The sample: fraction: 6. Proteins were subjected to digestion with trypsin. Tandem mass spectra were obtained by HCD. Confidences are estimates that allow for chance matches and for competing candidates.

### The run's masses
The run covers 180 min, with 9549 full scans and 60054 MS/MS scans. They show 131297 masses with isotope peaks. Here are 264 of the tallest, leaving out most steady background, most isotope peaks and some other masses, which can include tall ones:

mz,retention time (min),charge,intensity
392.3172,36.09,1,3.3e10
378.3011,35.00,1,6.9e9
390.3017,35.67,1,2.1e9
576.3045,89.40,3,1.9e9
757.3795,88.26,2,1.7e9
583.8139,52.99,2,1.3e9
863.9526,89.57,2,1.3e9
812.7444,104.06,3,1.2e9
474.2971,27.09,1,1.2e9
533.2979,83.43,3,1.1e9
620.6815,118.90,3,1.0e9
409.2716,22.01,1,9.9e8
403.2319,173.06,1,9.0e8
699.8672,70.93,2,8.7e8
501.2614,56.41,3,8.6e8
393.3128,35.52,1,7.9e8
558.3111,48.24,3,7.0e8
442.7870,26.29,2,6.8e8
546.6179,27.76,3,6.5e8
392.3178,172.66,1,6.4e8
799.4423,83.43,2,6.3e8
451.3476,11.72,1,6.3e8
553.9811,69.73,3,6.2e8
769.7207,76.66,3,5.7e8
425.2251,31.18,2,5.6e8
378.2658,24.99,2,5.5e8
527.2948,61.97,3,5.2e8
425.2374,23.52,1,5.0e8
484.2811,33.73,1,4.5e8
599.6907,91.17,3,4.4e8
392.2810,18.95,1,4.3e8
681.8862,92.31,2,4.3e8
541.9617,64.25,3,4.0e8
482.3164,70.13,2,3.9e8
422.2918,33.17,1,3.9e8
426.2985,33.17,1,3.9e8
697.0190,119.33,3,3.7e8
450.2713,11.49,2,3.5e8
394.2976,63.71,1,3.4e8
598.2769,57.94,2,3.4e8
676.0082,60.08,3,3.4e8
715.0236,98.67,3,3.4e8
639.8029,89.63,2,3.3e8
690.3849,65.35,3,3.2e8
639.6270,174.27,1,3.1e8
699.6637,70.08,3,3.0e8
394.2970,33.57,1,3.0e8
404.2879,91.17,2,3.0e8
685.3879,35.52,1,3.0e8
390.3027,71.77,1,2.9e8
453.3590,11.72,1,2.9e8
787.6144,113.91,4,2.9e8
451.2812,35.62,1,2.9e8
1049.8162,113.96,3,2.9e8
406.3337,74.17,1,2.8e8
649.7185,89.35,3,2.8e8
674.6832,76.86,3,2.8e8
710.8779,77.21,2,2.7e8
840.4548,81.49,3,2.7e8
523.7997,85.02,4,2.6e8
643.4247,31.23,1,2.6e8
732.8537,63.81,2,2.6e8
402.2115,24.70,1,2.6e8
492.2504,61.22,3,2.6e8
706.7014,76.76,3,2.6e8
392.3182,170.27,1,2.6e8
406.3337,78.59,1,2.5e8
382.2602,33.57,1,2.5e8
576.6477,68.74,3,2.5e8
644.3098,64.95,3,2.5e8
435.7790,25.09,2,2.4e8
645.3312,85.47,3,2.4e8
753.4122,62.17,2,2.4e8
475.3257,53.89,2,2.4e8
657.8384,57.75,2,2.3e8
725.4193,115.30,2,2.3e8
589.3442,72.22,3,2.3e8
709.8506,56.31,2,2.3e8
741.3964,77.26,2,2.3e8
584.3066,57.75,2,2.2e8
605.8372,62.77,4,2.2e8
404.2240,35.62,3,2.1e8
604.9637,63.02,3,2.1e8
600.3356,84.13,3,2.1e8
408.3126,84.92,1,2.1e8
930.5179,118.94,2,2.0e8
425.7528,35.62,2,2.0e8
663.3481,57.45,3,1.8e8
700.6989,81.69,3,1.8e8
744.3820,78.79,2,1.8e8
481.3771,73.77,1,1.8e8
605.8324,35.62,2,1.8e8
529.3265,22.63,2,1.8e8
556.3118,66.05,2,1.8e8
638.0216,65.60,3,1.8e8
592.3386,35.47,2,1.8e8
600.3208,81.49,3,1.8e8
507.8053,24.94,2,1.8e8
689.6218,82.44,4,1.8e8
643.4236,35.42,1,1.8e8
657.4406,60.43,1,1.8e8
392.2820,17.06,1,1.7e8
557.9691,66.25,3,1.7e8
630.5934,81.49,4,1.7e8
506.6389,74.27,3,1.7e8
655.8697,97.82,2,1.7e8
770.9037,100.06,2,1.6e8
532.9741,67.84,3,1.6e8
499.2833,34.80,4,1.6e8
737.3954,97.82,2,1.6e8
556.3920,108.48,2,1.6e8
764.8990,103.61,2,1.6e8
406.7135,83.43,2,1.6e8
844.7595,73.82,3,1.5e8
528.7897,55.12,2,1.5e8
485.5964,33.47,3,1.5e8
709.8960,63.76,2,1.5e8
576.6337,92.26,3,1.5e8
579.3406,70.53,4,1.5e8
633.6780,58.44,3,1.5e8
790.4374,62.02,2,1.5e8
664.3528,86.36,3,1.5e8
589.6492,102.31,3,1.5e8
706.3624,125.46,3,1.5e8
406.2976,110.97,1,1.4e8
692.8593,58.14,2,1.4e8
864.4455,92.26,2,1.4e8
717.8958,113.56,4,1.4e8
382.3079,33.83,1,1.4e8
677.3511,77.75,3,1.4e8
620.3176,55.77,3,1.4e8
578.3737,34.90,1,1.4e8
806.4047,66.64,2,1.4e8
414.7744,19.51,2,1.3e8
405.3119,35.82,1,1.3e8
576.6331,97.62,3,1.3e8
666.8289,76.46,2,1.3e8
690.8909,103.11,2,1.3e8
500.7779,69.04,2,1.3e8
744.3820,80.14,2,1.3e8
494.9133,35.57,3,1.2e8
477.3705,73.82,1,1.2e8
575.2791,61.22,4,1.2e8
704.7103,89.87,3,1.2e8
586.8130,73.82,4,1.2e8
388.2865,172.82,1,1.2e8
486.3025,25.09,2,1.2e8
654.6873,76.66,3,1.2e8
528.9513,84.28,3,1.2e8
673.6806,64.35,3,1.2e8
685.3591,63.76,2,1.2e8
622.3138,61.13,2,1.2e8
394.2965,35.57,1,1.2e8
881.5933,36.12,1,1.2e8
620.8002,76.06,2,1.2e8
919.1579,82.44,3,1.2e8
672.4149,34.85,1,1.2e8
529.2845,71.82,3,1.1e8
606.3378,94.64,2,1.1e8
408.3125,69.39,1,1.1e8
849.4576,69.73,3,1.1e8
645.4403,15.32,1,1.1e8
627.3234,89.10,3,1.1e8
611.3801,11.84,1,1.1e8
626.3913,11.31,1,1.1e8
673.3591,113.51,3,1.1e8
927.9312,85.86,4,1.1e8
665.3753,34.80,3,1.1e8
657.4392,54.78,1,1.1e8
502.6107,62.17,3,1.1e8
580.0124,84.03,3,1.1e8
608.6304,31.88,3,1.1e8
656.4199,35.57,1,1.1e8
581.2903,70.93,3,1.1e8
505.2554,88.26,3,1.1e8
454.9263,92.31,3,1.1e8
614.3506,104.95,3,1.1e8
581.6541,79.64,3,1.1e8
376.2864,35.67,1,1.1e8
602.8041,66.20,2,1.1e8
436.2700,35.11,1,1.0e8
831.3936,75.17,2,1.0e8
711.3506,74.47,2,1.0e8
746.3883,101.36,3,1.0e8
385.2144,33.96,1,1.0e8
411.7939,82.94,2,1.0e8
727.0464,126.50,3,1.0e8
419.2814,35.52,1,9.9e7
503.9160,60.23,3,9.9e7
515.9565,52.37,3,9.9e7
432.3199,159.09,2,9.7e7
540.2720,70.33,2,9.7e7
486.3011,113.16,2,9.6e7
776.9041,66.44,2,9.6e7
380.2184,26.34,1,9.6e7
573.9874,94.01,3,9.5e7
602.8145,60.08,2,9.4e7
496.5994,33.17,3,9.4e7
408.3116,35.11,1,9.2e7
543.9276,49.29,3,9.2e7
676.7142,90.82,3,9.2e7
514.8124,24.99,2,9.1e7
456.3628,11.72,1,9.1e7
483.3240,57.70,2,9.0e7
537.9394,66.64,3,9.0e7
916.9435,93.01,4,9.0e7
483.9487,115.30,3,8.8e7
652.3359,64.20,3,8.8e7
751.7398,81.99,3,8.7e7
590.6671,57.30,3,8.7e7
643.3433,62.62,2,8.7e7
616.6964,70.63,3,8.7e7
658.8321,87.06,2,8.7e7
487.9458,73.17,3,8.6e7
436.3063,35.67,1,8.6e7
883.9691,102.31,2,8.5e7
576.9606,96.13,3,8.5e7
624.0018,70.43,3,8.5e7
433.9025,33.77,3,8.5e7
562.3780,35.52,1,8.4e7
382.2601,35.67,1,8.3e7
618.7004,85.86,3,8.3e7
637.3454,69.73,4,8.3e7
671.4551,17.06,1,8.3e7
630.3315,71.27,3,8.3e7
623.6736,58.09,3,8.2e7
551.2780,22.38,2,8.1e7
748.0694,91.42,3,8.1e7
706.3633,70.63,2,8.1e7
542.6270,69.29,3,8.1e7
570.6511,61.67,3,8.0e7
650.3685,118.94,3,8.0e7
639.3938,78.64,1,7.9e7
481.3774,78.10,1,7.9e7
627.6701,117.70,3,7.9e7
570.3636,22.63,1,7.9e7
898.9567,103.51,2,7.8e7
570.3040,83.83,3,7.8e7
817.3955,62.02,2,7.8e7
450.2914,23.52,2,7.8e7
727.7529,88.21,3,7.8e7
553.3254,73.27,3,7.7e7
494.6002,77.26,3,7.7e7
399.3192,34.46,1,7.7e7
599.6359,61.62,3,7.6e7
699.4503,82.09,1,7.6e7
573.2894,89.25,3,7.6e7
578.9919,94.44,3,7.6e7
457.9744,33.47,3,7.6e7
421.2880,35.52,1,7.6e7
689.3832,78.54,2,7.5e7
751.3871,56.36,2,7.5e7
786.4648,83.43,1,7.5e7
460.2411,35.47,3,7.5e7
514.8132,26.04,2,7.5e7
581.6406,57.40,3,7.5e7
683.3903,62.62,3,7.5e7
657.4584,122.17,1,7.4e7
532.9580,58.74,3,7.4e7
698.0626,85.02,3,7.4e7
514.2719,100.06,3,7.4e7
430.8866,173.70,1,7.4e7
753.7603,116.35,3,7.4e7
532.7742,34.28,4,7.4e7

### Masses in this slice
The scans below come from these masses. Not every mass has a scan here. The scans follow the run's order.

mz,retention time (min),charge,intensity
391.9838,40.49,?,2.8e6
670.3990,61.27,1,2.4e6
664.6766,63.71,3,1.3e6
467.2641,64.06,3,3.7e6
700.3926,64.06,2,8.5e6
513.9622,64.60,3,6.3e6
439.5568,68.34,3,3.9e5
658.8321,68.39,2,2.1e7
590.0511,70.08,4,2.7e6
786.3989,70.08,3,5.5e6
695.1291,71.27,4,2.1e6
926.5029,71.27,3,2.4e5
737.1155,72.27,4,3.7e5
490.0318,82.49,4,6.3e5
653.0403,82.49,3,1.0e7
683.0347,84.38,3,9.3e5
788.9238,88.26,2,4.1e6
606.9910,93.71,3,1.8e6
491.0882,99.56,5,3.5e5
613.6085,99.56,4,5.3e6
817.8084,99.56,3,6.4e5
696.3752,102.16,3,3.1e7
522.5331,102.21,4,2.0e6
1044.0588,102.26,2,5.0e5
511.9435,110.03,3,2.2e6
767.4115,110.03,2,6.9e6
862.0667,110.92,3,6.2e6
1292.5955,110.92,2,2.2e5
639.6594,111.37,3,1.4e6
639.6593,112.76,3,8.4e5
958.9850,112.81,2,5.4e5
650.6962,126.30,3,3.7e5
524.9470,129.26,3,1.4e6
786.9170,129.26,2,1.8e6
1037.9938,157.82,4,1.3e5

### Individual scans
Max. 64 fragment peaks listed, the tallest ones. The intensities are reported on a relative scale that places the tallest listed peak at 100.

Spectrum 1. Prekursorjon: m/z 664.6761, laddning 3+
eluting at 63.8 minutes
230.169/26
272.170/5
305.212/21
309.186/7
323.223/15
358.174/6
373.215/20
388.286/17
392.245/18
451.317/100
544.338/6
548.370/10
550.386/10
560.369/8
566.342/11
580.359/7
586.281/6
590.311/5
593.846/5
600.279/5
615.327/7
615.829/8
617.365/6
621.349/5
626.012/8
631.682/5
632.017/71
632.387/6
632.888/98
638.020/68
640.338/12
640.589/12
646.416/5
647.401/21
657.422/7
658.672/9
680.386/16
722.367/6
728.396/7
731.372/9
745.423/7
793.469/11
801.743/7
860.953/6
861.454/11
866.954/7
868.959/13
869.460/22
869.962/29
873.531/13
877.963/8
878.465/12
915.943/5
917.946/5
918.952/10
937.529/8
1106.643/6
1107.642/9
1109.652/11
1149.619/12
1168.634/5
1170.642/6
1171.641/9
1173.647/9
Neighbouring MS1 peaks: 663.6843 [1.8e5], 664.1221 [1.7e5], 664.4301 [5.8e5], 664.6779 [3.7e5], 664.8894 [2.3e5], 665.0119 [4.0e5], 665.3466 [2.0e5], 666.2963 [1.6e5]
Ion assignments:
y(1) +K[TMTpro]: 451.317
y(2) +D: 566.342
y(3) +N: 680.386
y(4) +L: 793.469
y(7) +PC[Carbamidomethyl]V: 1149.619
b(1) +[TMTpro]-S: 392.245
b(3)^2 +RS[Phospho]: 358.174
b(7)^2: 600.279
b(3)-H3PO4: 617.365
b(3)-H3PO4^2: 309.186
b(4)-H3PO4: 745.423
b(4)-H3PO4^2: 373.215
b(10)-H3PO4^2: 722.367
precursor-H3PO4^3: 632.017
precursor-H2O^3: 658.672
intact tag: 305.212
Candidates:
* [TMTpro]-SRS[Phospho]QPC[Carbamidomethyl]VLNDK[TMTpro] (0.98)

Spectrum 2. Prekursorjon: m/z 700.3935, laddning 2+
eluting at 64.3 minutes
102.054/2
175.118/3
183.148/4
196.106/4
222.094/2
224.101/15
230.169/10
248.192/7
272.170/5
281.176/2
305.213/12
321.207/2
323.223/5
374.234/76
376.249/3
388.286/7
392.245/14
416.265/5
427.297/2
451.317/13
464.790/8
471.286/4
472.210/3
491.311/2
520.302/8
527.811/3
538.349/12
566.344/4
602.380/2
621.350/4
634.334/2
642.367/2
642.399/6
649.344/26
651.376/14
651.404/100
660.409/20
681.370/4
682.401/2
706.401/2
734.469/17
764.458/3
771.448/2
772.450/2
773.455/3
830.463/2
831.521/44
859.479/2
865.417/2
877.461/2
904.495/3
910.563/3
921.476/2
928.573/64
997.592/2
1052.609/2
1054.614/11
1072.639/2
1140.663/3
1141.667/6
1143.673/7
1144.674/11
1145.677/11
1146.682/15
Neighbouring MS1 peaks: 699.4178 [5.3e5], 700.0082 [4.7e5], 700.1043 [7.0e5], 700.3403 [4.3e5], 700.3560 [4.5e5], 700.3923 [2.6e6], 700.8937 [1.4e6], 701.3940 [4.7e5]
Ion assignments:
y(1) +K[TMTpro]: 451.317
y(2) +S: 538.349
y(4) +PV: 734.469
y(5) +P: 831.521
y(5)^2: 416.265
y(6) +P: 928.573
y(6)^2: 464.790
b(1) +[TMTpro]-S[Phospho]: 472.210
y(6)-H2O: 910.563
b(2)-H3PO4: 471.286
b(5)-H3PO4: 764.458
precursor-H3PO4^2: 651.404
intact tag: 305.213
Candidates:
* [TMTpro]-S[Phospho]PPPVSK[TMTpro] (0.99)

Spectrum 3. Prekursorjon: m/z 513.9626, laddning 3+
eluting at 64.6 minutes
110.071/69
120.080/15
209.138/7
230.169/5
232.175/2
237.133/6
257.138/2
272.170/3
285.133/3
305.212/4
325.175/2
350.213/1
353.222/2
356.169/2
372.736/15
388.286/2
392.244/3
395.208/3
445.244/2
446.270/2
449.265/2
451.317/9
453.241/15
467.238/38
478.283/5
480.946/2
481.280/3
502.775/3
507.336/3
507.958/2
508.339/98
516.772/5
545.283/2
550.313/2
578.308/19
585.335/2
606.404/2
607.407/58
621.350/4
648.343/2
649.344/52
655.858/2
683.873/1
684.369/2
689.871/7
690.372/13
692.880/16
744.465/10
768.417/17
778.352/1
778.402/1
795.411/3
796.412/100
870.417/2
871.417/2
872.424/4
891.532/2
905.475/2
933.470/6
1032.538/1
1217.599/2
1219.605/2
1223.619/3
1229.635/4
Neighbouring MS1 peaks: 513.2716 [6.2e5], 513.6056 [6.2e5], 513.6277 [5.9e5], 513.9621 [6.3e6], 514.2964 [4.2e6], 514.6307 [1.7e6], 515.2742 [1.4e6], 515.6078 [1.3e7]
Ion assignments:
y(1) +K[TMTpro]: 451.317
y(2) +G: 508.339
y(3) +V: 607.407
y(4) +H: 744.465
y(4)^2: 372.736
y(5) +F: 891.532
y(5)^2: 446.270
b(1) +[TMTpro]-S: 392.244
b(2) +G: 449.265
b(3) +E: 578.308
b(4) +A: 649.344
b(5) +F: 796.412
b(6) +H: 933.470
b(6)^2: 467.238
b(7) +V: 1032.538
b(7)^2: 516.772
b(8)^2 +G: 545.283
b(5)-H2O: 778.402
a(3): 550.313
a(4): 621.350
a(5): 768.417
a(6): 905.475
precursor-H2O^3: 507.958
internal HV-CO: 209.138
internal HV: 237.133
internal FH-CO: 257.138
internal FH: 285.133
internal AFH: 356.169
Imm-H: 110.071
Imm-F: 120.080
intact tag: 305.212
Candidates:
* [TMTpro]-SGEAFHVGK[TMTpro] (0.99)

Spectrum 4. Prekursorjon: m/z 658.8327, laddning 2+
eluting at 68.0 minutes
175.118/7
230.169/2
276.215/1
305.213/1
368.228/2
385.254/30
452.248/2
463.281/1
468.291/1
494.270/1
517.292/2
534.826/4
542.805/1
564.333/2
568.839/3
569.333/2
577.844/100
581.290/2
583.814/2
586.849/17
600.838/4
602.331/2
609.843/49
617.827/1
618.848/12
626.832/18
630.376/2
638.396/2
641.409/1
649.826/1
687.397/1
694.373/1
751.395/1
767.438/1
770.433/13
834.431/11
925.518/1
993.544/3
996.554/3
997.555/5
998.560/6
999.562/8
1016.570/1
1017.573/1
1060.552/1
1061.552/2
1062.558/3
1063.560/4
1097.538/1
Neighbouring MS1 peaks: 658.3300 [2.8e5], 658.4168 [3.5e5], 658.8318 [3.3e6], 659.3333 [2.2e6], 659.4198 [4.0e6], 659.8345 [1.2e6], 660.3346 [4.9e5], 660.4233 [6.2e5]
Ion assignments:
y(1) +R: 175.118
y(3) +PL: 385.254
b(1) +[TMTpro]-M[Oxidation]: 452.248
b(2) +E: 581.290
b(3) +L: 694.373
b(4) +G: 751.395
y(3)-NH3: 368.228
y(4)-H3PO4: 468.291
y(6)-H3PO4: 638.396
y(7)-H3PO4: 767.438
b(2)-CH4SO: 517.292
b(3)-CH4SO: 630.376
b(4)-CH4SO: 687.397
b(5)-H3PO4: 834.431
precursor-H3PO4^2: 609.843
precursor-CH4SO^2: 626.832
precursor-H2O^2: 649.826
intact tag: 305.213
Candidates:
* [TMTpro]-M[Oxidation]ELGT[Phospho]PLR (0.99)

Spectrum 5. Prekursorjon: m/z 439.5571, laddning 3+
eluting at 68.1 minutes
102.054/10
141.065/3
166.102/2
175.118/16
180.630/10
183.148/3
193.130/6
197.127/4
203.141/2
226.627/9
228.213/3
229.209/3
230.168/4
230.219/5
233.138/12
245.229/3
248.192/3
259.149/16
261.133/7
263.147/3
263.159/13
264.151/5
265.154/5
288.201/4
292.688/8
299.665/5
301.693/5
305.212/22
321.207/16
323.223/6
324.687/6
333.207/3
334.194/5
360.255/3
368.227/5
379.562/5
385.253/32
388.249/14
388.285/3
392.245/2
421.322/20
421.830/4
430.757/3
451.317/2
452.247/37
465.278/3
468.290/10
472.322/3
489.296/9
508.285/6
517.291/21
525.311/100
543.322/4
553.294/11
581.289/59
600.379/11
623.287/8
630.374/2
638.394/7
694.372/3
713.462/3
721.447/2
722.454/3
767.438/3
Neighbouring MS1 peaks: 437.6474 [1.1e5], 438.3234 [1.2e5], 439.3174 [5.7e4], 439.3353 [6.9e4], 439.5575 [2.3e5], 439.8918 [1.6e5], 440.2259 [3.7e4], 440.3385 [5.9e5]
The same neutral mass as scan 4, at another charge and at about the same time. Shared peaks include scan 4's b(1), b(2), b(3), y(1) and y(3).
Ion assignments:
y(1) +R: 175.118
y(2) +L: 288.201
y(3) +P: 385.253
y(3)^2: 193.130
y(5) +GT[Phospho]: 623.287
b(1) +[TMTpro]-M[Oxidation]: 452.247
b(2) +E: 581.289
b(3) +L: 694.372
y(3)-NH3: 368.227
y(4)-H3PO4: 468.290
y(5)-H3PO4: 525.311
y(5)-H3PO4^2: 263.159
y(6)-H3PO4: 638.394
y(7)-H3PO4: 767.438
b(2)-CH4SO: 517.291
b(3)-CH4SO: 630.374
a(2): 553.294
Imm-E: 102.054
intact tag: 305.212
Candidates:
* [TMTpro]-M[Oxidation]ELGT[Phospho]PLR (0.99)

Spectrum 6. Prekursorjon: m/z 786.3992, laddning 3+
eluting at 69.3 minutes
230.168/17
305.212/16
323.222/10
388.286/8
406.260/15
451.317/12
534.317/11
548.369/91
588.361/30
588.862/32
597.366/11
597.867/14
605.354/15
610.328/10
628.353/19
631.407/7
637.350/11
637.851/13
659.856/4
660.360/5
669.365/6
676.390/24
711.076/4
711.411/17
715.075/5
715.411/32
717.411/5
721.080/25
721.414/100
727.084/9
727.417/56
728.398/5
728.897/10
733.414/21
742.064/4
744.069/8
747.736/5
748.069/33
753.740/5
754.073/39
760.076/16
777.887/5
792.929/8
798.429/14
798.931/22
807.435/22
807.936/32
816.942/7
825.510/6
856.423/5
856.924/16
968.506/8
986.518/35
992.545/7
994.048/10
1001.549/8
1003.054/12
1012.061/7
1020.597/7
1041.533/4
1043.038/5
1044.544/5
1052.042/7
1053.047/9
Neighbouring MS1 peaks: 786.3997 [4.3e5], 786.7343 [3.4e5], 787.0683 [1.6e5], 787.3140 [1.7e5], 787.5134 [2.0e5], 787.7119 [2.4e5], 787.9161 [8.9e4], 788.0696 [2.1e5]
Ion assignments:
y(1) +K[TMTpro]: 451.317
y(2) +P: 548.369
y(8)^2: 637.350
b(1) +[TMTpro]-T: 406.260
b(2) +Q: 534.317
b(3) +A: 605.354
b(4) +A: 676.390
b(5) +G: 733.414
y(3)-H3PO4: 631.407
y(5)-H3PO4: 825.510
y(8)-H3PO4^2: 588.361
b(8)-H3PO4: 986.518
b(14)-H3PO4^2: 856.423
precursor-H3PO4^3: 753.740
intact tag: 305.212
y(8)-H3PO4^2 13C: 588.862
y(8)^2 13C: 637.851
Candidates:
* [TMTpro]-TQAAGPSS[Phospho]PPRPPT[Phospho]PK[TMTpro] (0.85)
* [TMTpro]-TQAAGPS[Phospho]SPPRPPT[Phospho]PK[TMTpro] (0.10)
Same sequence; the site is what is uncertain.

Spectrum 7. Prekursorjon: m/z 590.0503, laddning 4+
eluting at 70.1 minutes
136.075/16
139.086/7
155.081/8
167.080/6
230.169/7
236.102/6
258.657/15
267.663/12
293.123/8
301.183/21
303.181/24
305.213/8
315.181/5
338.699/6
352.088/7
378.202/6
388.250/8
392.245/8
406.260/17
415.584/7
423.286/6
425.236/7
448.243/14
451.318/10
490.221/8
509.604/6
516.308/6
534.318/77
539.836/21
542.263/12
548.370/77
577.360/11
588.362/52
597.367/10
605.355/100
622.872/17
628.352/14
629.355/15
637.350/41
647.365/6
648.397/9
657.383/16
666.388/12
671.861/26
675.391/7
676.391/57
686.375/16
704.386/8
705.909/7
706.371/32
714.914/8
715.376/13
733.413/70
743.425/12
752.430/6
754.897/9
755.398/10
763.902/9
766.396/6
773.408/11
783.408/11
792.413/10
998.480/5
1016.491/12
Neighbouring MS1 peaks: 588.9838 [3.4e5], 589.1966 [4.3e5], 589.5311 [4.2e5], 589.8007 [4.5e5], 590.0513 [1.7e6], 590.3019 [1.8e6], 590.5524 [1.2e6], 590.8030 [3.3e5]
The same neutral mass as scan 6, at another charge. Recurring here: that scan's b(1), b(2), b(3), b(4), b(5), y(1), y(2) and y(8)^2.
Ion assignments:
y(1) +K[TMTpro]: 451.318
y(2) +P: 548.370
y(8)^2: 637.350
y(8)^3: 425.236
y(11)^3 +PSS[Phospho]: 542.263
b(1) +[TMTpro]-T: 406.260
b(2) +Q: 534.318
b(3) +A: 605.355
b(4) +A: 676.391
b(5) +G: 733.413
y(7)-H3PO4^2: 539.836
y(8)-H3PO4^2: 588.362
y(9)-H3PO4^2: 671.861
y(10)-H3PO4^2: 715.376
y(11)-H3PO4^2: 763.902
y(12)-H3PO4^2: 792.413
b(2)-H2O: 516.308
a(3): 577.360
a(4): 648.397
internal GP: 155.081
internal PSS[Phospho]: 352.088
intact tag: 305.213
Candidates:
* [TMTpro]-TQAAGPSS[Phospho]PPRPPT[Phospho]PK[TMTpro] (0.98)

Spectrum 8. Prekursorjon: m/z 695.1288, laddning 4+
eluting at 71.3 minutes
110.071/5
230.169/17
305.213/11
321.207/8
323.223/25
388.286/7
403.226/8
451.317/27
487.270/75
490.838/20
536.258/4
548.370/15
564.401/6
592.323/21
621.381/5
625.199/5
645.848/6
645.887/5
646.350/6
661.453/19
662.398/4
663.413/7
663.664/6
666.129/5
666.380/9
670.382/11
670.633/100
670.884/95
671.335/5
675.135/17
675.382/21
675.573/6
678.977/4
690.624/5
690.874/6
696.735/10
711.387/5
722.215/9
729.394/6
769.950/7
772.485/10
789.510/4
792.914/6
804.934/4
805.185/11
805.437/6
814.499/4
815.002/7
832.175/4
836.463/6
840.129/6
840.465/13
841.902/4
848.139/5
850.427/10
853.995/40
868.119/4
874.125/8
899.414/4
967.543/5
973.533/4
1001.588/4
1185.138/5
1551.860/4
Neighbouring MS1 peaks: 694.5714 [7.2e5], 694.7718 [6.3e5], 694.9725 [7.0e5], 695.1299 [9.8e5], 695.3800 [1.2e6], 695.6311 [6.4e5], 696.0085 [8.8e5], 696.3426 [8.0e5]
Ion assignments:
y(1) +K[TMTpro]: 451.317
y(2) +P: 548.370
y(3)^2 +K[TMTpro]: 490.838
y(9)^2: 769.950
y(11)^2 +PA: 853.995
y(15)^3: 729.394
b(3) +[TMTpro]-TAD: 592.323
b(5) +GR: 805.437
b(5)^2: 403.226
b(7)^2 +VS[Phospho]: 536.258
b(14)^2: 841.902
b(15)^2 +D: 899.414
b(7)-H3PO4: 973.533
b(7)-H3PO4^2: 487.270
b(14)-H3PO4^2: 792.914
b(15)-H3PO4^2: 850.427
precursor-H3PO4^4: 670.633
precursor-H2O^4: 690.624
precursor-NH3^4: 690.874
intact tag: 305.213
precursor-H3PO4^4 13C: 670.884
Candidates:
* [TMTpro]-TADGRVS[Phospho]PAGGTLDDK[TMTpro]PK[TMTpro] (0.99)

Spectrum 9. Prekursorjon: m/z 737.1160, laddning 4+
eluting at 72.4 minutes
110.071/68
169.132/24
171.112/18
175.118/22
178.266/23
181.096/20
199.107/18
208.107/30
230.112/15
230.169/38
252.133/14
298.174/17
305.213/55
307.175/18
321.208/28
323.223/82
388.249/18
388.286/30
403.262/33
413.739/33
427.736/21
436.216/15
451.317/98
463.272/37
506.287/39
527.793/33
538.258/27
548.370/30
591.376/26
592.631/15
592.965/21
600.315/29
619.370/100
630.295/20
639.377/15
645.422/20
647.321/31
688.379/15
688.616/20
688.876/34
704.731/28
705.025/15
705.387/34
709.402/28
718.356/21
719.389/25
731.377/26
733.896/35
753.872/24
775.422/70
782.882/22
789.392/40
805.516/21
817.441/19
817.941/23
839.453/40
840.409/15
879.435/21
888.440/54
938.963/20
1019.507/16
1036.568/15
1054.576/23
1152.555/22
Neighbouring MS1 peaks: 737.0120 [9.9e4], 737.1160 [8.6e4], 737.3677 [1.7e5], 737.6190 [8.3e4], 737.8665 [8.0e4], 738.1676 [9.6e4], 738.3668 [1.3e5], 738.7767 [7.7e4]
Ion assignments:
y(1) +K[TMTpro]: 451.317
y(4) +PTR: 805.516
y(4)^2: 403.262
y(10)^2: 718.356
y(11)^2 +A: 753.872
y(12)^2 +A: 789.392
y(14)^2 +PT: 888.440
y(14)^3: 592.631
y(15)^2 +T: 938.963
b(2) +[TMTpro]-SN: 506.287
b(3) +I: 619.370
y(14)-H3PO4^2: 839.453
y(14)-H2O^2: 879.435
b(5)-H3PO4: 775.422
b(8)-H2O: 1152.555
a(3): 591.376
internal AAS: 230.112
internal PVT: 298.174
intact tag: 305.213
y(14)^3 13C: 592.965
Candidates:
* [TMTpro]-SNISS[Phospho]PVTPTAASS[Phospho]SSTTPTRK[TMTpro] (0.15)
* [TMTpro]-SNISS[Phospho]PVTPTAASSS[Phospho]STTPTRK[TMTpro] (0.15)
* [TMTpro]-SNISS[Phospho]PVTPTAAS[Phospho]SSSTTPTRK[TMTpro] (0.10)
* [TMTpro]-SNISS[Phospho]PVTPTAASSSS[Phospho]TTPTRK[TMTpro] (0.10)
Same sequence; the site is what is uncertain.

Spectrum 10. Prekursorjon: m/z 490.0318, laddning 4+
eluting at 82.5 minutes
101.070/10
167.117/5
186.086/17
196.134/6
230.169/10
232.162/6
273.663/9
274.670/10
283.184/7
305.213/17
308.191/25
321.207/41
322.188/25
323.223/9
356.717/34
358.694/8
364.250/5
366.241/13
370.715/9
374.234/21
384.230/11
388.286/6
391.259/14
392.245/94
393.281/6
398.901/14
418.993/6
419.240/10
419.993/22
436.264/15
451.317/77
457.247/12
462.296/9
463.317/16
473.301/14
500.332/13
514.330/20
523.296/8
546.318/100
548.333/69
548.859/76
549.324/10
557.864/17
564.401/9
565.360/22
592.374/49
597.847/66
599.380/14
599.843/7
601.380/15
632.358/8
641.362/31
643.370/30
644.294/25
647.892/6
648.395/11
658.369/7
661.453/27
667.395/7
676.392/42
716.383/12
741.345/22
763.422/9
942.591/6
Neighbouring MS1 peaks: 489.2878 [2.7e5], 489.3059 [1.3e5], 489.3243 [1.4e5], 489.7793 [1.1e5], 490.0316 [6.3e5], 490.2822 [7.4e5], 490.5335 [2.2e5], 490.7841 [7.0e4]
Ion assignments:
y(1) +K[TMTpro]: 451.317
y(2) +L: 564.401
y(3) +P: 661.453
y(6)^2 +LRS[Phospho]: 549.324
y(7)^2 +P: 597.847
y(7)^3: 398.901
y(8)^2 +S: 641.362
b(1) +[TMTpro]-S: 392.245
b(3) +VG: 548.333
b(4) +Q: 676.392
b(5) +S: 763.422
y(6)-H3PO4^2: 500.332
y(7)-H3PO4^2: 548.859
y(8)-H3PO4^2: 592.374
y(8)-H2O^2: 632.358
b(2)-H2O: 473.301
b(9)-H3PO4^2: 599.843
a(1): 364.250
a(2): 463.317
a(4): 648.395
internal GQ: 186.086
Imm-Q: 101.070
intact tag: 305.213
Candidates:
* [TMTpro]-SVGQSPLRS[Phospho]PLK[TMTpro] (0.95)

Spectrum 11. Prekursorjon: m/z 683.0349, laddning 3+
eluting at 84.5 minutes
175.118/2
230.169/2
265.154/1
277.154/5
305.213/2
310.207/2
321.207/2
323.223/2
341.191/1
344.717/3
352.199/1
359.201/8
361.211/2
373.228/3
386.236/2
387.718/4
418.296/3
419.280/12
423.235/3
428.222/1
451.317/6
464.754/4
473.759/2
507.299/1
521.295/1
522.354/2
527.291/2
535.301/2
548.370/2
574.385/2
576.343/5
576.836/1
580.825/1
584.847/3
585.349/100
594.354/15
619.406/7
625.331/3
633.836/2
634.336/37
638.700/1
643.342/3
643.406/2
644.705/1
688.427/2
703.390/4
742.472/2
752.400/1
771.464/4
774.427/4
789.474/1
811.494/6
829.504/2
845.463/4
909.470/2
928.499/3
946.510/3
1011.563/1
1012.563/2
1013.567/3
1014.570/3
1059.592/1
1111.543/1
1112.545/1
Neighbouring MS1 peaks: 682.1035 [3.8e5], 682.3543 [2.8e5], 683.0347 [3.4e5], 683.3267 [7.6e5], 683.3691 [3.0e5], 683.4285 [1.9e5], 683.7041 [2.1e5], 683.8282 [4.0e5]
Ion assignments:
y(1) +K[TMTpro]: 451.317
y(2) +A: 522.354
y(3) +P: 619.406
y(3)^2: 310.207
b(2) +[TMTpro]-ET: 535.301
b(4) +PA: 703.390
b(5) +A: 774.427
b(6) +A: 845.463
b(7) +T: 946.510
b(8) +L: 1059.592
y(4)-H3PO4: 688.427
y(4)-H3PO4^2: 344.717
y(5)-H3PO4: 789.474
b(7)-H2O: 928.499
intact tag: 305.213
Candidates:
* [TMTpro]-ETPAAATLTTS[Phospho]PAK[TMTpro] (0.90)

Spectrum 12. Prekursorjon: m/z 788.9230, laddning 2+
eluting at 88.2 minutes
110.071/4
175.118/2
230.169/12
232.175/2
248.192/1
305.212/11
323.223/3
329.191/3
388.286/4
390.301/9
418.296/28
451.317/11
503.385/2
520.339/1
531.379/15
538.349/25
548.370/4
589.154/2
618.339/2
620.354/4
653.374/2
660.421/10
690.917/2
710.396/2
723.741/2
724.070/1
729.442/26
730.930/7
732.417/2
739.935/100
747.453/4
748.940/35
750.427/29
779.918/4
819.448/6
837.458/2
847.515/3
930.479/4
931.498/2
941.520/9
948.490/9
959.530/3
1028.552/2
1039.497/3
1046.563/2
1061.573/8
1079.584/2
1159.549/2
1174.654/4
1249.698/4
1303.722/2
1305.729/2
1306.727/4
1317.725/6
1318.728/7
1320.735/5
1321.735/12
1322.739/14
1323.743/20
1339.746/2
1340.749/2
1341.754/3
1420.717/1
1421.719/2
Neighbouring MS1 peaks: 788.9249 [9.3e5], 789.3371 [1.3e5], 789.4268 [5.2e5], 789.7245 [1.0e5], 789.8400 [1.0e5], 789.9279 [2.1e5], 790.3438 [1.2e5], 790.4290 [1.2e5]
Ion assignments:
y(1) +K[TMTpro]: 451.317
y(2) +S: 538.349
y(3) +D: 653.374
y(4) +P: 750.427
y(7) +IES[Phospho]: 1159.549
b(1) +[TMTpro]-L: 418.296
b(2) +I: 531.379
b(3) +E: 660.421
b(6) +S[Phospho]PD: 1039.497
y(2)-H2O: 520.339
y(4)-H2O: 732.417
y(5)-H3PO4: 819.448
y(6)-H3PO4: 948.490
y(7)-H3PO4: 1061.573
b(4)-H3PO4: 729.442
b(6)-H3PO4: 941.520
b(7)-H3PO4: 1028.552
a(1): 390.301
a(2): 503.385
precursor-H3PO4^2: 739.935
precursor-H2O^2: 779.918
intact tag: 305.212
Candidates:
* [TMTpro]-LIES[Phospho]PDSK[TMTpro] (0.99)

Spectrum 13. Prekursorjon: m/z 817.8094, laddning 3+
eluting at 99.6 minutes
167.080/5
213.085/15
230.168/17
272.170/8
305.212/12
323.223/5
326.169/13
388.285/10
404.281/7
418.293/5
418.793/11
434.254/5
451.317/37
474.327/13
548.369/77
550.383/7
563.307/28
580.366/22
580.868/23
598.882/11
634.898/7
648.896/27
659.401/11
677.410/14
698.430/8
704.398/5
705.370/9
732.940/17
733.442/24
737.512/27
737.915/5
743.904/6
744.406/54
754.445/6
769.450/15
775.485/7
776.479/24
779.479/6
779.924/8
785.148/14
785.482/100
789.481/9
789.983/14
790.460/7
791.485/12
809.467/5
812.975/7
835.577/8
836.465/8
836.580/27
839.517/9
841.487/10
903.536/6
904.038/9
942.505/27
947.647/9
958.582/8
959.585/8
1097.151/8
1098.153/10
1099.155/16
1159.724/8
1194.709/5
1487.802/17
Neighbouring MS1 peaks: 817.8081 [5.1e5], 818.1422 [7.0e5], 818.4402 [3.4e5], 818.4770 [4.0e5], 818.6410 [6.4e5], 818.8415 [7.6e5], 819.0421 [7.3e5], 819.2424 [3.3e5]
Ion assignments:
y(1) +K[TMTpro]: 451.317
y(2) +P: 548.369
y(3) +E: 677.410
y(4) +V: 776.479
b(1) +[TMTpro]-K[TMTpro]: 737.512
b(3) +PL: 947.647
b(3)^2: 474.327
b(5) +PD: 1159.724
b(5)^2: 580.366
b(6)^2 +H: 648.896
b(7)^2 +V: 698.430
y(3)-H2O: 659.401
y(6)-H3PO4: 958.582
y(8)-H3PO4: 1194.709
b(8)-H3PO4^2: 732.940
b(9)-H3PO4^2: 789.481
b(11)-H3PO4^2: 903.536
precursor-H3PO4^3: 785.148
internal LPD: 326.169
intact tag: 305.212
b(5)^2 13C: 580.868
b(8)-H3PO4^2 13C: 733.442
b(9)-H3PO4^2 13C: 789.983
b(11)-H3PO4^2 13C: 904.038
y(6)-H3PO4 13C: 959.585
Candidates:
* [TMTpro]-K[TMTpro]PLPDHVS[Phospho]IVEPK[TMTpro] (0.99)

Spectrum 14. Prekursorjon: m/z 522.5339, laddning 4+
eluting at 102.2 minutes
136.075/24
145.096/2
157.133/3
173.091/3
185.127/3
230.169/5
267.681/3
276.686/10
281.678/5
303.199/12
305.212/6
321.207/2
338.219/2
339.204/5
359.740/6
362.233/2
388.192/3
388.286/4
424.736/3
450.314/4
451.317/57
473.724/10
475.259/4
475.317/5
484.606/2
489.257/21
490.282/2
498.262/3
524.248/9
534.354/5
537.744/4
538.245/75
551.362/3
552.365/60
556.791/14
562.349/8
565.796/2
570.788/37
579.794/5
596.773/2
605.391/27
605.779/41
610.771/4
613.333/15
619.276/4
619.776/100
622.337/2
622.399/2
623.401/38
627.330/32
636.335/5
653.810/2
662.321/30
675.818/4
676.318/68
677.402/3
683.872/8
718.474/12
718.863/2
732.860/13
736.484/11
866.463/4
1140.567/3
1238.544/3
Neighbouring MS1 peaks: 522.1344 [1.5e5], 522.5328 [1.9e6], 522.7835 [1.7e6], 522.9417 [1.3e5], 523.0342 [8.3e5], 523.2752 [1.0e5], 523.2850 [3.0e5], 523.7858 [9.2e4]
Ion assignments:
y(1) +K[TMTpro]: 451.317
y(2) +T: 552.365
y(2)^2: 276.686
y(3) +A: 623.401
y(4) +L: 736.484
b(3)^2 +[TMTpro]-RFS[Phospho]: 388.192
b(5)^2 +GN: 473.724
b(6)^2 +E: 538.245
b(7) +Y: 1238.544
b(7)^2: 619.776
b(8)^2 +I: 676.318
b(9)^2 +L: 732.860
y(2)-H2O: 534.354
y(2)-H2O^2: 267.681
y(3)-H2O: 605.391
y(3)-H2O^2: 303.199
y(4)-H2O: 718.474
y(4)-H2O^2: 359.740
b(3)-H3PO4: 677.402
b(3)-H3PO4^2: 339.204
b(5)-H3PO4^2: 424.736
b(6)-H3PO4^2: 489.257
b(7)-H3PO4: 1140.567
b(7)-H3PO4^2: 570.788
b(7)-H2O^2: 610.771
b(8)-H3PO4^2: 627.330
b(9)-H3PO4^2: 683.872
internal AT-CO: 145.096
internal LA-CO: 157.133
internal AT: 173.091
internal LA: 185.127
Imm-Y: 136.075
intact tag: 305.212
Candidates:
* [TMTpro]-RFS[Phospho]GNEYILATK[TMTpro] (0.98)

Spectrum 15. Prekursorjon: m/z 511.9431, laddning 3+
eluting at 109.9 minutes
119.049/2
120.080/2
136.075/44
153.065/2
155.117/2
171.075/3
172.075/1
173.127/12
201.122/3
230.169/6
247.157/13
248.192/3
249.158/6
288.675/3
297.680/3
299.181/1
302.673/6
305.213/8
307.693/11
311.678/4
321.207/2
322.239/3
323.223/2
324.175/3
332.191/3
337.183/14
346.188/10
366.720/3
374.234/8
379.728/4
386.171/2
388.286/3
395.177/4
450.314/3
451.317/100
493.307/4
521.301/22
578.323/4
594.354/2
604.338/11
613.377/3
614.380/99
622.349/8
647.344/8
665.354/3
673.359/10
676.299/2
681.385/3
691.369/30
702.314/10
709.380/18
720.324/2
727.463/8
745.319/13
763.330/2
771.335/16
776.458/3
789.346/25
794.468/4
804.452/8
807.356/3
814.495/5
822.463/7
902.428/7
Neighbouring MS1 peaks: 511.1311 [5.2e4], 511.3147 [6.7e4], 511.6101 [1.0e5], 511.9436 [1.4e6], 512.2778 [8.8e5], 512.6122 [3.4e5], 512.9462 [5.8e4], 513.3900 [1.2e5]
Ion assignments:
y(1) +K[TMTpro]: 451.317
y(2) +Y: 614.380
y(2)^2: 307.693
y(3) +L: 727.463
y(4) +S: 814.495
b(3) +[TMTpro]-S[Phospho]FT: 720.324
b(4) +S: 807.356
y(2)-NH3^2: 299.181
b(2)-H3PO4: 521.301
b(3)-H3PO4: 622.349
b(3)-H2O: 702.314
b(4)-H3PO4: 709.380
b(4)-H2O: 789.346
b(5)-H3PO4: 822.463
b(5)-H2O: 902.428
internal SL-CO: 173.127
internal SL: 201.122
Imm-F: 120.080
Imm-Y: 136.075
intact tag: 305.213
Candidates:
* [TMTpro]-S[Phospho]FTSLYK[TMTpro] (0.99)

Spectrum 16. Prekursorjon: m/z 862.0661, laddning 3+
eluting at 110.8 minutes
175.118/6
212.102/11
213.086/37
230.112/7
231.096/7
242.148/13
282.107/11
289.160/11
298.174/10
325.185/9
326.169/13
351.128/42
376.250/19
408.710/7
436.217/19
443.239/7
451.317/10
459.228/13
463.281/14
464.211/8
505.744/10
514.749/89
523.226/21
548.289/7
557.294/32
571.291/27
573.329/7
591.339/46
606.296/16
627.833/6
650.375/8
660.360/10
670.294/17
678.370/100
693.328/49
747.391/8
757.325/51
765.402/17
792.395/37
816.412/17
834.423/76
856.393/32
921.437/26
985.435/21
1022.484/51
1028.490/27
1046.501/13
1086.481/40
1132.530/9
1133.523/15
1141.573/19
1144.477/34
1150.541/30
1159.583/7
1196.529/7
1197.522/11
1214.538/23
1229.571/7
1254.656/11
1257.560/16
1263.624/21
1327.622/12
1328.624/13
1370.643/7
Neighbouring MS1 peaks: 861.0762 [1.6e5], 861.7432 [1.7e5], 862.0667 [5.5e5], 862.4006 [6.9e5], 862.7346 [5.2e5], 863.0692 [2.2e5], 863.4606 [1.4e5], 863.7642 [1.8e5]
Ion assignments:
y(1) +R: 175.118
y(3) +GG: 289.160
y(5) +SM[Oxidation]: 523.226
y(6) +F: 670.294
y(7) +S: 757.325
y(8) +V: 856.393
y(9) +E: 985.435
y(10) +T: 1086.481
y(11) +Q: 1214.538
y(12) +L: 1327.622
b(1) +[TMTpro]-A: 376.250
b(2) +S: 463.281
b(3) +Q: 591.339
b(4) +S: 678.370
b(5) +S: 765.402
b(8) +S[Phospho]PD: 1144.477
b(9) +I: 1257.560
b(10) +L: 1370.643
y(5)-CH4SO: 459.228
y(6)-CH4SO: 606.296
y(7)-CH4SO: 693.328
y(8)-CH4SO: 792.395
y(9)-CH4SO: 921.437
y(10)-CH4SO: 1022.484
y(11)-CH4SO: 1150.541
y(11)-H2O: 1196.529
y(11)-NH3: 1197.522
y(12)-CH4SO: 1263.624
b(3)-H2O: 573.329
b(4)-H2O: 660.360
b(5)-H2O: 747.391
b(6)-H3PO4: 834.423
b(8)-H3PO4: 1046.501
b(9)-H3PO4: 1159.583
a(4): 650.375
a(9): 1229.571
internal QT-H2O: 212.102
internal PD: 213.086
internal QT: 230.112
internal TE: 231.096
internal LQ: 242.148
internal PDI: 326.169
y(12) 13C: 1328.624
Candidates:
* [TMTpro]-ASQSSS[Phospho]PDILQTEVSFSM[Oxidation]GGR (0.98)

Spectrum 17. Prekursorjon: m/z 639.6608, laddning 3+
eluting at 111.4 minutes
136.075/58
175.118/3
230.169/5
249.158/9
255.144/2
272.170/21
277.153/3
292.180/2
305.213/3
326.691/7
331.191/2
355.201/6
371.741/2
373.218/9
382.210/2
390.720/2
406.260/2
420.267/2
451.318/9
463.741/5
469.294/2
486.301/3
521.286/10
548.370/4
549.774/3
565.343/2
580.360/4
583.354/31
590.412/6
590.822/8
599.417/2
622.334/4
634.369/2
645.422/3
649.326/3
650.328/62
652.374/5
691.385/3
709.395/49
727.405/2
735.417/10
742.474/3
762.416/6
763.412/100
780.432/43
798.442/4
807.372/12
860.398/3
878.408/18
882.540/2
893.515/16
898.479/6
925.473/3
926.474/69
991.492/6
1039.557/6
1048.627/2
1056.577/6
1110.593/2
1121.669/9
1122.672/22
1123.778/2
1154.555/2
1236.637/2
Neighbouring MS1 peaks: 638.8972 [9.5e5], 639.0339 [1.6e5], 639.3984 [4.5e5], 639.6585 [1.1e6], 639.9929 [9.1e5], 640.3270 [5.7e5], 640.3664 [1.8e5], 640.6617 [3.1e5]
Ion assignments:
y(1) +R: 175.118
y(2) +P: 272.170
y(3) +T: 373.218
y(4) +L: 486.301
y(5) +P: 583.354
y(5)^2: 292.180
y(7) +GS[Phospho]: 807.372
y(8) +A: 878.408
y(9) +I: 991.492
y(10) +Y: 1154.555
b(1) +[TMTpro]-T: 406.260
b(2) +D: 521.286
b(3) +E: 650.328
b(4) +I: 763.412
b(5) +Y: 926.474
b(6) +I: 1039.557
b(7) +A: 1110.593
y(2)-NH3: 255.144
y(5)-H2O: 565.343
y(6)-H3PO4: 652.374
y(6)-H3PO4^2: 326.691
y(7)-H3PO4: 709.395
y(7)-H3PO4^2: 355.201
y(8)-H3PO4: 780.432
y(8)-H2O: 860.398
y(8)-H3PO4^2: 390.720
y(9)-H3PO4: 893.515
y(10)-H3PO4: 1056.577
b(9)-H3PO4: 1236.637
a(3): 622.334
a(4): 735.417
a(5): 898.479
internal IY-CO: 249.158
internal IY: 277.153
Imm-Y: 136.075
intact tag: 305.213
Candidates:
* [TMTpro]-TDEIYIAGS[Phospho]PLTPR (0.99)

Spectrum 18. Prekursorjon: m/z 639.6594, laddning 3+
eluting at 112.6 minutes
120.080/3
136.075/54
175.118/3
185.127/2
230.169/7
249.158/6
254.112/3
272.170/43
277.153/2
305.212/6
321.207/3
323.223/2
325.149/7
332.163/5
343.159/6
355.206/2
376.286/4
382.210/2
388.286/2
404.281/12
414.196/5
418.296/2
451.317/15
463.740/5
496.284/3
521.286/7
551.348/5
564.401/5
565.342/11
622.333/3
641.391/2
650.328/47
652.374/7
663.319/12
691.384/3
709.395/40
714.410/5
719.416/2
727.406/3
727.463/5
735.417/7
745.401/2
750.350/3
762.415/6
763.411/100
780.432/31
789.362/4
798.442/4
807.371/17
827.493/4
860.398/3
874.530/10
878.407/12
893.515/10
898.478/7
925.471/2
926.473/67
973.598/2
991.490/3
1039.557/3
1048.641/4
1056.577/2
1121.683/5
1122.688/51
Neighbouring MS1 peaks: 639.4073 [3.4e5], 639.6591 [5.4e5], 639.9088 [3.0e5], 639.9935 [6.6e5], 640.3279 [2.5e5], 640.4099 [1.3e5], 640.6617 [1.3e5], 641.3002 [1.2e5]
Same precursor as scan 17. A modification may sit on another residue here, which would move the fragments between the two sites. Recurring here: that scan's b(4), b(5), b(6), y(1), y(2), y(7), y(8) and y(9).
Ion assignments:
y(1) +R: 175.118
y(2) +P: 272.170
y(5) +PLT[Phospho]: 663.319
y(5)^2: 332.163
y(6) +S: 750.350
y(7) +G: 807.371
y(8) +A: 878.407
y(9) +I: 991.490
b(2) +[TMTpro]-TD: 521.286
b(3) +E: 650.328
b(4) +I: 763.411
b(5) +Y: 926.473
b(6) +I: 1039.557
y(3)-H3PO4: 355.206
y(5)-H3PO4: 565.342
y(6)-H3PO4: 652.374
y(7)-H3PO4: 709.395
y(7)-H2O: 789.362
y(8)-H3PO4: 780.432
y(8)-H2O: 860.398
y(9)-H3PO4: 893.515
y(10)-H3PO4: 1056.577
b(4)-H2O: 745.401
a(3): 622.333
a(4): 735.417
a(5): 898.478
internal IA: 185.127
internal IY-CO: 249.158
internal IY: 277.153
Imm-Y: 136.075
intact tag: 305.212
Candidates:
* [TMTpro]-TDEIYIAGSPLT[Phospho]PR (0.99)

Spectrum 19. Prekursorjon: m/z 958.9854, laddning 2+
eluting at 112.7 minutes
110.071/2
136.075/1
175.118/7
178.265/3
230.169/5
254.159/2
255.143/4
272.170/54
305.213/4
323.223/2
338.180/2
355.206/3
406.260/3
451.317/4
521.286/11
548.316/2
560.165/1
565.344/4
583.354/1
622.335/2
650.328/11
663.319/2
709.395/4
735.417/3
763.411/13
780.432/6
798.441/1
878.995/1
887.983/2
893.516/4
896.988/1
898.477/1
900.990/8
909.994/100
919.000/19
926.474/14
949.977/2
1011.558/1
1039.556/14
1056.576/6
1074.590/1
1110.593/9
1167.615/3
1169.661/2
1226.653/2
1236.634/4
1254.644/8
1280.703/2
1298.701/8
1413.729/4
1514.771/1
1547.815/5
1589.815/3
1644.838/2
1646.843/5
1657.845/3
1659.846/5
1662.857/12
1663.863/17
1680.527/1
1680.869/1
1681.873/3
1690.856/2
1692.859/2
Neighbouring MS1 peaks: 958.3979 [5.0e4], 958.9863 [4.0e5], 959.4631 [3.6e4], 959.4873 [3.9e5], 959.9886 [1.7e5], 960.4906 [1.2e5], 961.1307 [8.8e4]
The same neutral mass as scan 18, in a different charge state and at about the same time. Recurring here: scan 18's b(2), b(3), b(4), b(5), b(6), y(1), y(2) and y(5).
Ion assignments:
y(1) +R: 175.118
y(2) +P: 272.170
y(5) +PLT[Phospho]: 663.319
b(1) +[TMTpro]-T: 406.260
b(2) +D: 521.286
b(3) +E: 650.328
b(4) +I: 763.411
b(5) +Y: 926.474
b(6) +I: 1039.556
b(7) +A: 1110.593
b(8) +G: 1167.615
b(9) +S: 1254.644
y(2)-H2O: 254.159
y(2)-NH3: 255.143
y(3)-H3PO4: 355.206
y(5)-H3PO4: 565.344
y(7)-H3PO4: 709.395
y(8)-H3PO4: 780.432
y(9)-H3PO4: 893.516
y(10)-H3PO4: 1056.576
y(11)-H3PO4: 1169.661
y(12)-H3PO4: 1298.701
y(13)-H3PO4: 1413.729
b(9)-H2O: 1236.634
b(12)-H3PO4: 1547.815
a(3): 622.335
a(4): 735.417
a(5): 898.477
a(6): 1011.558
a(9): 1226.653
precursor-H3PO4^2: 909.994
precursor-H2O^2: 949.977
Imm-Y: 136.075
intact tag: 305.213
Candidates:
* [TMTpro]-TDEIYIAGSPLT[Phospho]PR (0.99)

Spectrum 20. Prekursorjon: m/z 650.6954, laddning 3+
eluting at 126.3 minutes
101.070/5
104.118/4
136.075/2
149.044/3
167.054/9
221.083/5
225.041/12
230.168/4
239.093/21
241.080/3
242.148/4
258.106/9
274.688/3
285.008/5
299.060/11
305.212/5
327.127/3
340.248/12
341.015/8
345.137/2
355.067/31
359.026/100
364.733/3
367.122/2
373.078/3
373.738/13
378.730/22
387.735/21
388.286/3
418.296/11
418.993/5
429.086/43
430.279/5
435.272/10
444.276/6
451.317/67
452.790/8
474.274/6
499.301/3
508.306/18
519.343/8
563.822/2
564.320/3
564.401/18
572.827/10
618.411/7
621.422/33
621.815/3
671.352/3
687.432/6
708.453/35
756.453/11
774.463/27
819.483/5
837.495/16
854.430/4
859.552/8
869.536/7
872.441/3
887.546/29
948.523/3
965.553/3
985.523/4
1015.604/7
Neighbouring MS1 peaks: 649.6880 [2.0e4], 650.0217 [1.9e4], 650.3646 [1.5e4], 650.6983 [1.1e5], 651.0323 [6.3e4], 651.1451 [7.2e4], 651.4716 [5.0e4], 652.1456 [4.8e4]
Ion assignments:
y(1) +K[TMTpro]: 451.317
y(2) +L: 564.401
y(3) +G: 621.422
y(4) +S: 708.453
y(5) +E: 837.495
y(6) +Q: 965.553
b(1) +[TMTpro]-L: 418.296
b(2) +T: 519.343
b(3) +V: 618.411
b(5) +S[Phospho]S: 872.441
b(6) +L: 985.523
y(5)-H2O: 819.483
y(6)-NH3: 948.523
y(6)-H2O^2: 474.274
b(4)-H3PO4: 687.432
b(5)-H3PO4: 774.463
b(5)-H2O: 854.430
b(6)-H3PO4: 887.546
b(7)-H3PO4: 1015.604
internal QES-H2O: 327.127
internal QES: 345.137
Imm-Q: 101.070
intact tag: 305.212
Candidates:
* [TMTpro]-LTVS[Phospho]SLQESGLK[TMTpro] (0.80)
* [TMTpro]-LTVSS[Phospho]LQESGLK[TMTpro] (0.20)
Same sequence; the site is what is uncertain.

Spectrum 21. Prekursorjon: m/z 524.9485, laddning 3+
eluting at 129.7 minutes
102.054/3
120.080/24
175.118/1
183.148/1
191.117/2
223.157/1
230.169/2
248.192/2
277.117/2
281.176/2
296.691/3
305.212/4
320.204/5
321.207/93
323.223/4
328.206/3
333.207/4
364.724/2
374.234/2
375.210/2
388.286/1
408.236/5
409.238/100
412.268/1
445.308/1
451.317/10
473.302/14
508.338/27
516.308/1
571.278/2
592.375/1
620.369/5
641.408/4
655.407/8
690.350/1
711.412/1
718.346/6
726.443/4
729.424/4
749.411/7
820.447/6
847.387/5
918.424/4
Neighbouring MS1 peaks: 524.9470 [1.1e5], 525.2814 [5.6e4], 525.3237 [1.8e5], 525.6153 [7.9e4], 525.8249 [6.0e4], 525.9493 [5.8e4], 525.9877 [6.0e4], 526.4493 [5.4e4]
Ion assignments:
y(1) +K[TMTpro]: 451.317
y(2) +G: 508.338
y(3) +F: 655.407
y(3)^2: 328.206
y(4) +A: 726.443
b(2) +[TMTpro]-S[Phospho]V: 571.278
b(3) +F: 718.346
b(4) +E: 847.387
b(5) +A: 918.424
b(2)-H3PO4: 473.302
b(3)-H3PO4: 620.369
b(4)-H3PO4: 749.411
b(5)-H3PO4: 820.447
a(3): 690.350
Imm-E: 102.054
Imm-F: 120.080
intact tag: 305.212
Candidates:
* [TMTpro]-S[Phospho]VFEAFGK[TMTpro] (0.99)

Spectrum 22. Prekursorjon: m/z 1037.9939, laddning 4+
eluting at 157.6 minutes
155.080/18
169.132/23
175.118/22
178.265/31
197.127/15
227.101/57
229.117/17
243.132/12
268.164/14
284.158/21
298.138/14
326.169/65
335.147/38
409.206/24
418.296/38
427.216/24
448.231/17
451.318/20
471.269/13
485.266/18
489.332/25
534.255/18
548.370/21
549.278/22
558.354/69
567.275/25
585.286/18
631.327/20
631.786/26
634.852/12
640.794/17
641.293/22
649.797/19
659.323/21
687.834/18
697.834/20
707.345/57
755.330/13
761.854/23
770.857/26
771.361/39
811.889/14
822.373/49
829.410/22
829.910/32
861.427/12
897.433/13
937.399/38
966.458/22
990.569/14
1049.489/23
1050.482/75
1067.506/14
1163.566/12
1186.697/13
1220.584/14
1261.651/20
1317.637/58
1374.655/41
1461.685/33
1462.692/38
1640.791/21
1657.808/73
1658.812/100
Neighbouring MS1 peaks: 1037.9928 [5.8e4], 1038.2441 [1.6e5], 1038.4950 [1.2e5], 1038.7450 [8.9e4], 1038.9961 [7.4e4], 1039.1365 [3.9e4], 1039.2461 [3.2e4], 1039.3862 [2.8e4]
Ion assignments:
y(1) +R: 175.118
y(2) +C[Carbamidomethyl]: 335.147
y(3) +I: 448.231
y(4) +T: 549.278
y(6) +SA: 707.345
y(7) +D: 822.373
y(8) +D: 937.399
y(9) +L: 1050.482
y(10) +I: 1163.566
y(11) +G: 1220.584
y(12) +P: 1317.637
y(12)^2: 659.323
y(13) +G: 1374.655
y(13)^2: 687.834
y(14) +S: 1461.685
y(16) +PV: 1657.808
y(16)^2: 829.410
b(1) +[TMTpro]-L: 418.296
b(2) +A: 489.332
b(6): 897.433
y(16)-NH3: 1640.791
b(3)-H3PO4: 558.354
b(7)-H3PO4: 966.458
b(8)-H3PO4: 1067.506
internal GP: 155.080
internal PV-CO: 169.132
internal PV: 197.127
internal PE: 227.101
internal EV: 229.117
internal LE: 243.132
internal VAP: 268.164
internal PVS: 284.158
internal APE: 298.138
internal PEV: 326.169
internal PEVT: 427.216
internal PEVTSA: 585.286
y(16)^2 13C: 829.910
y(14) 13C: 1462.692
y(16) 13C: 1658.812
Candidates:
* [TMTpro]-LAS[Phospho]PSGS[Phospho]TSSGLEVVAPEVTSAPVSGPGILDDSATIC[Carbamidomethyl]R (0.70)
* [TMTpro]-LAS[Phospho]PS[Phospho]GSTSSGLEVVAPEVTSAPVSGPGILDDSATIC[Carbamidomethyl]R (0.15)
* [TMTpro]-LAS[Phospho]PSGST[Phospho]SSGLEVVAPEVTSAPVSGPGILDDSATIC[Carbamidomethyl]R (0.10)
Same sequence; the site is what is uncertain.

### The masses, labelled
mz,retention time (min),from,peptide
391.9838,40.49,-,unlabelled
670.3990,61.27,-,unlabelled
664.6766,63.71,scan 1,[TMTpro]-SRS[Phospho]QPC[Carbamidomethyl]VLNDK[TMTpro]
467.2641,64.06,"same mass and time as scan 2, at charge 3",[TMTpro]-S[Phospho]PPPVSK[TMTpro]
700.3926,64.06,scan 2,[TMTpro]-S[Phospho]PPPVSK[TMTpro]
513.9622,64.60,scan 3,[TMTpro]-SGEAFHVGK[TMTpro]
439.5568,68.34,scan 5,[TMTpro]-M[Oxidation]ELGT[Phospho]PLR
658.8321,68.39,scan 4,[TMTpro]-M[Oxidation]ELGT[Phospho]PLR
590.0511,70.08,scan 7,[TMTpro]-TQAAGPSS[Phospho]PPRPPT[Phospho]PK[TMTpro]
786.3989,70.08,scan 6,[TMTpro]-TQAAGPSS[Phospho]PPRPPT[Phospho]PK[TMTpro] (site uncertain)
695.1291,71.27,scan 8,[TMTpro]-TADGRVS[Phospho]PAGGTLDDK[TMTpro]PK[TMTpro]
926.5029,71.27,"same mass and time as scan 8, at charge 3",[TMTpro]-TADGRVS[Phospho]PAGGTLDDK[TMTpro]PK[TMTpro]
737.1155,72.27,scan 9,[TMTpro]-SNISS[Phospho]PVTPTAASS[Phospho]SSTTPTRK[TMTpro] (only a guess)
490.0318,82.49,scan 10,[TMTpro]-SVGQSPLRS[Phospho]PLK[TMTpro]
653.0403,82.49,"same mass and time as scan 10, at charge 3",[TMTpro]-SVGQSPLRS[Phospho]PLK[TMTpro]
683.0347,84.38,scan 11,[TMTpro]-ETPAAATLTTS[Phospho]PAK[TMTpro]
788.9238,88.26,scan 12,[TMTpro]-LIES[Phospho]PDSK[TMTpro]
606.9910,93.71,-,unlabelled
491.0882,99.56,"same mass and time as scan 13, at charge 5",[TMTpro]-K[TMTpro]PLPDHVS[Phospho]IVEPK[TMTpro]
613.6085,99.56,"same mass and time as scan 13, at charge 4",[TMTpro]-K[TMTpro]PLPDHVS[Phospho]IVEPK[TMTpro]
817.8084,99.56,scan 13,[TMTpro]-K[TMTpro]PLPDHVS[Phospho]IVEPK[TMTpro]
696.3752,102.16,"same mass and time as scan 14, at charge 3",[TMTpro]-RFS[Phospho]GNEYILATK[TMTpro]
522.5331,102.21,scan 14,[TMTpro]-RFS[Phospho]GNEYILATK[TMTpro]
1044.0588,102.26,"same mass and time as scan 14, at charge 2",[TMTpro]-RFS[Phospho]GNEYILATK[TMTpro]
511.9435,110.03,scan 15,[TMTpro]-S[Phospho]FTSLYK[TMTpro]
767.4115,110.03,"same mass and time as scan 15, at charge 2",[TMTpro]-S[Phospho]FTSLYK[TMTpro]
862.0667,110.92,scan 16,[TMTpro]-ASQSSS[Phospho]PDILQTEVSFSM[Oxidation]GGR
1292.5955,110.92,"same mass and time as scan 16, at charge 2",[TMTpro]-ASQSSS[Phospho]PDILQTEVSFSM[Oxidation]GGR
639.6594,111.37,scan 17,[TMTpro]-TDEIYIAGS[Phospho]PLTPR
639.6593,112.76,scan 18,[TMTpro]-TDEIYIAGSPLT[Phospho]PR
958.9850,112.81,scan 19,[TMTpro]-TDEIYIAGSPLT[Phospho]PR
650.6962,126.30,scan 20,[TMTpro]-LTVS[Phospho]SLQESGLK[TMTpro] (site uncertain)
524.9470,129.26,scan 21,[TMTpro]-S[Phospho]VFEAFGK[TMTpro]
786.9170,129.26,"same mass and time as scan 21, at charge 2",[TMTpro]-S[Phospho]VFEAFGK[TMTpro]
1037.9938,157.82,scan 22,[TMTpro]-LAS[Phospho]PSGS[Phospho]TSSGLEVVAPEVTSAPVSGPGILDDSATIC[Carbamidomethyl]R (site uncertain)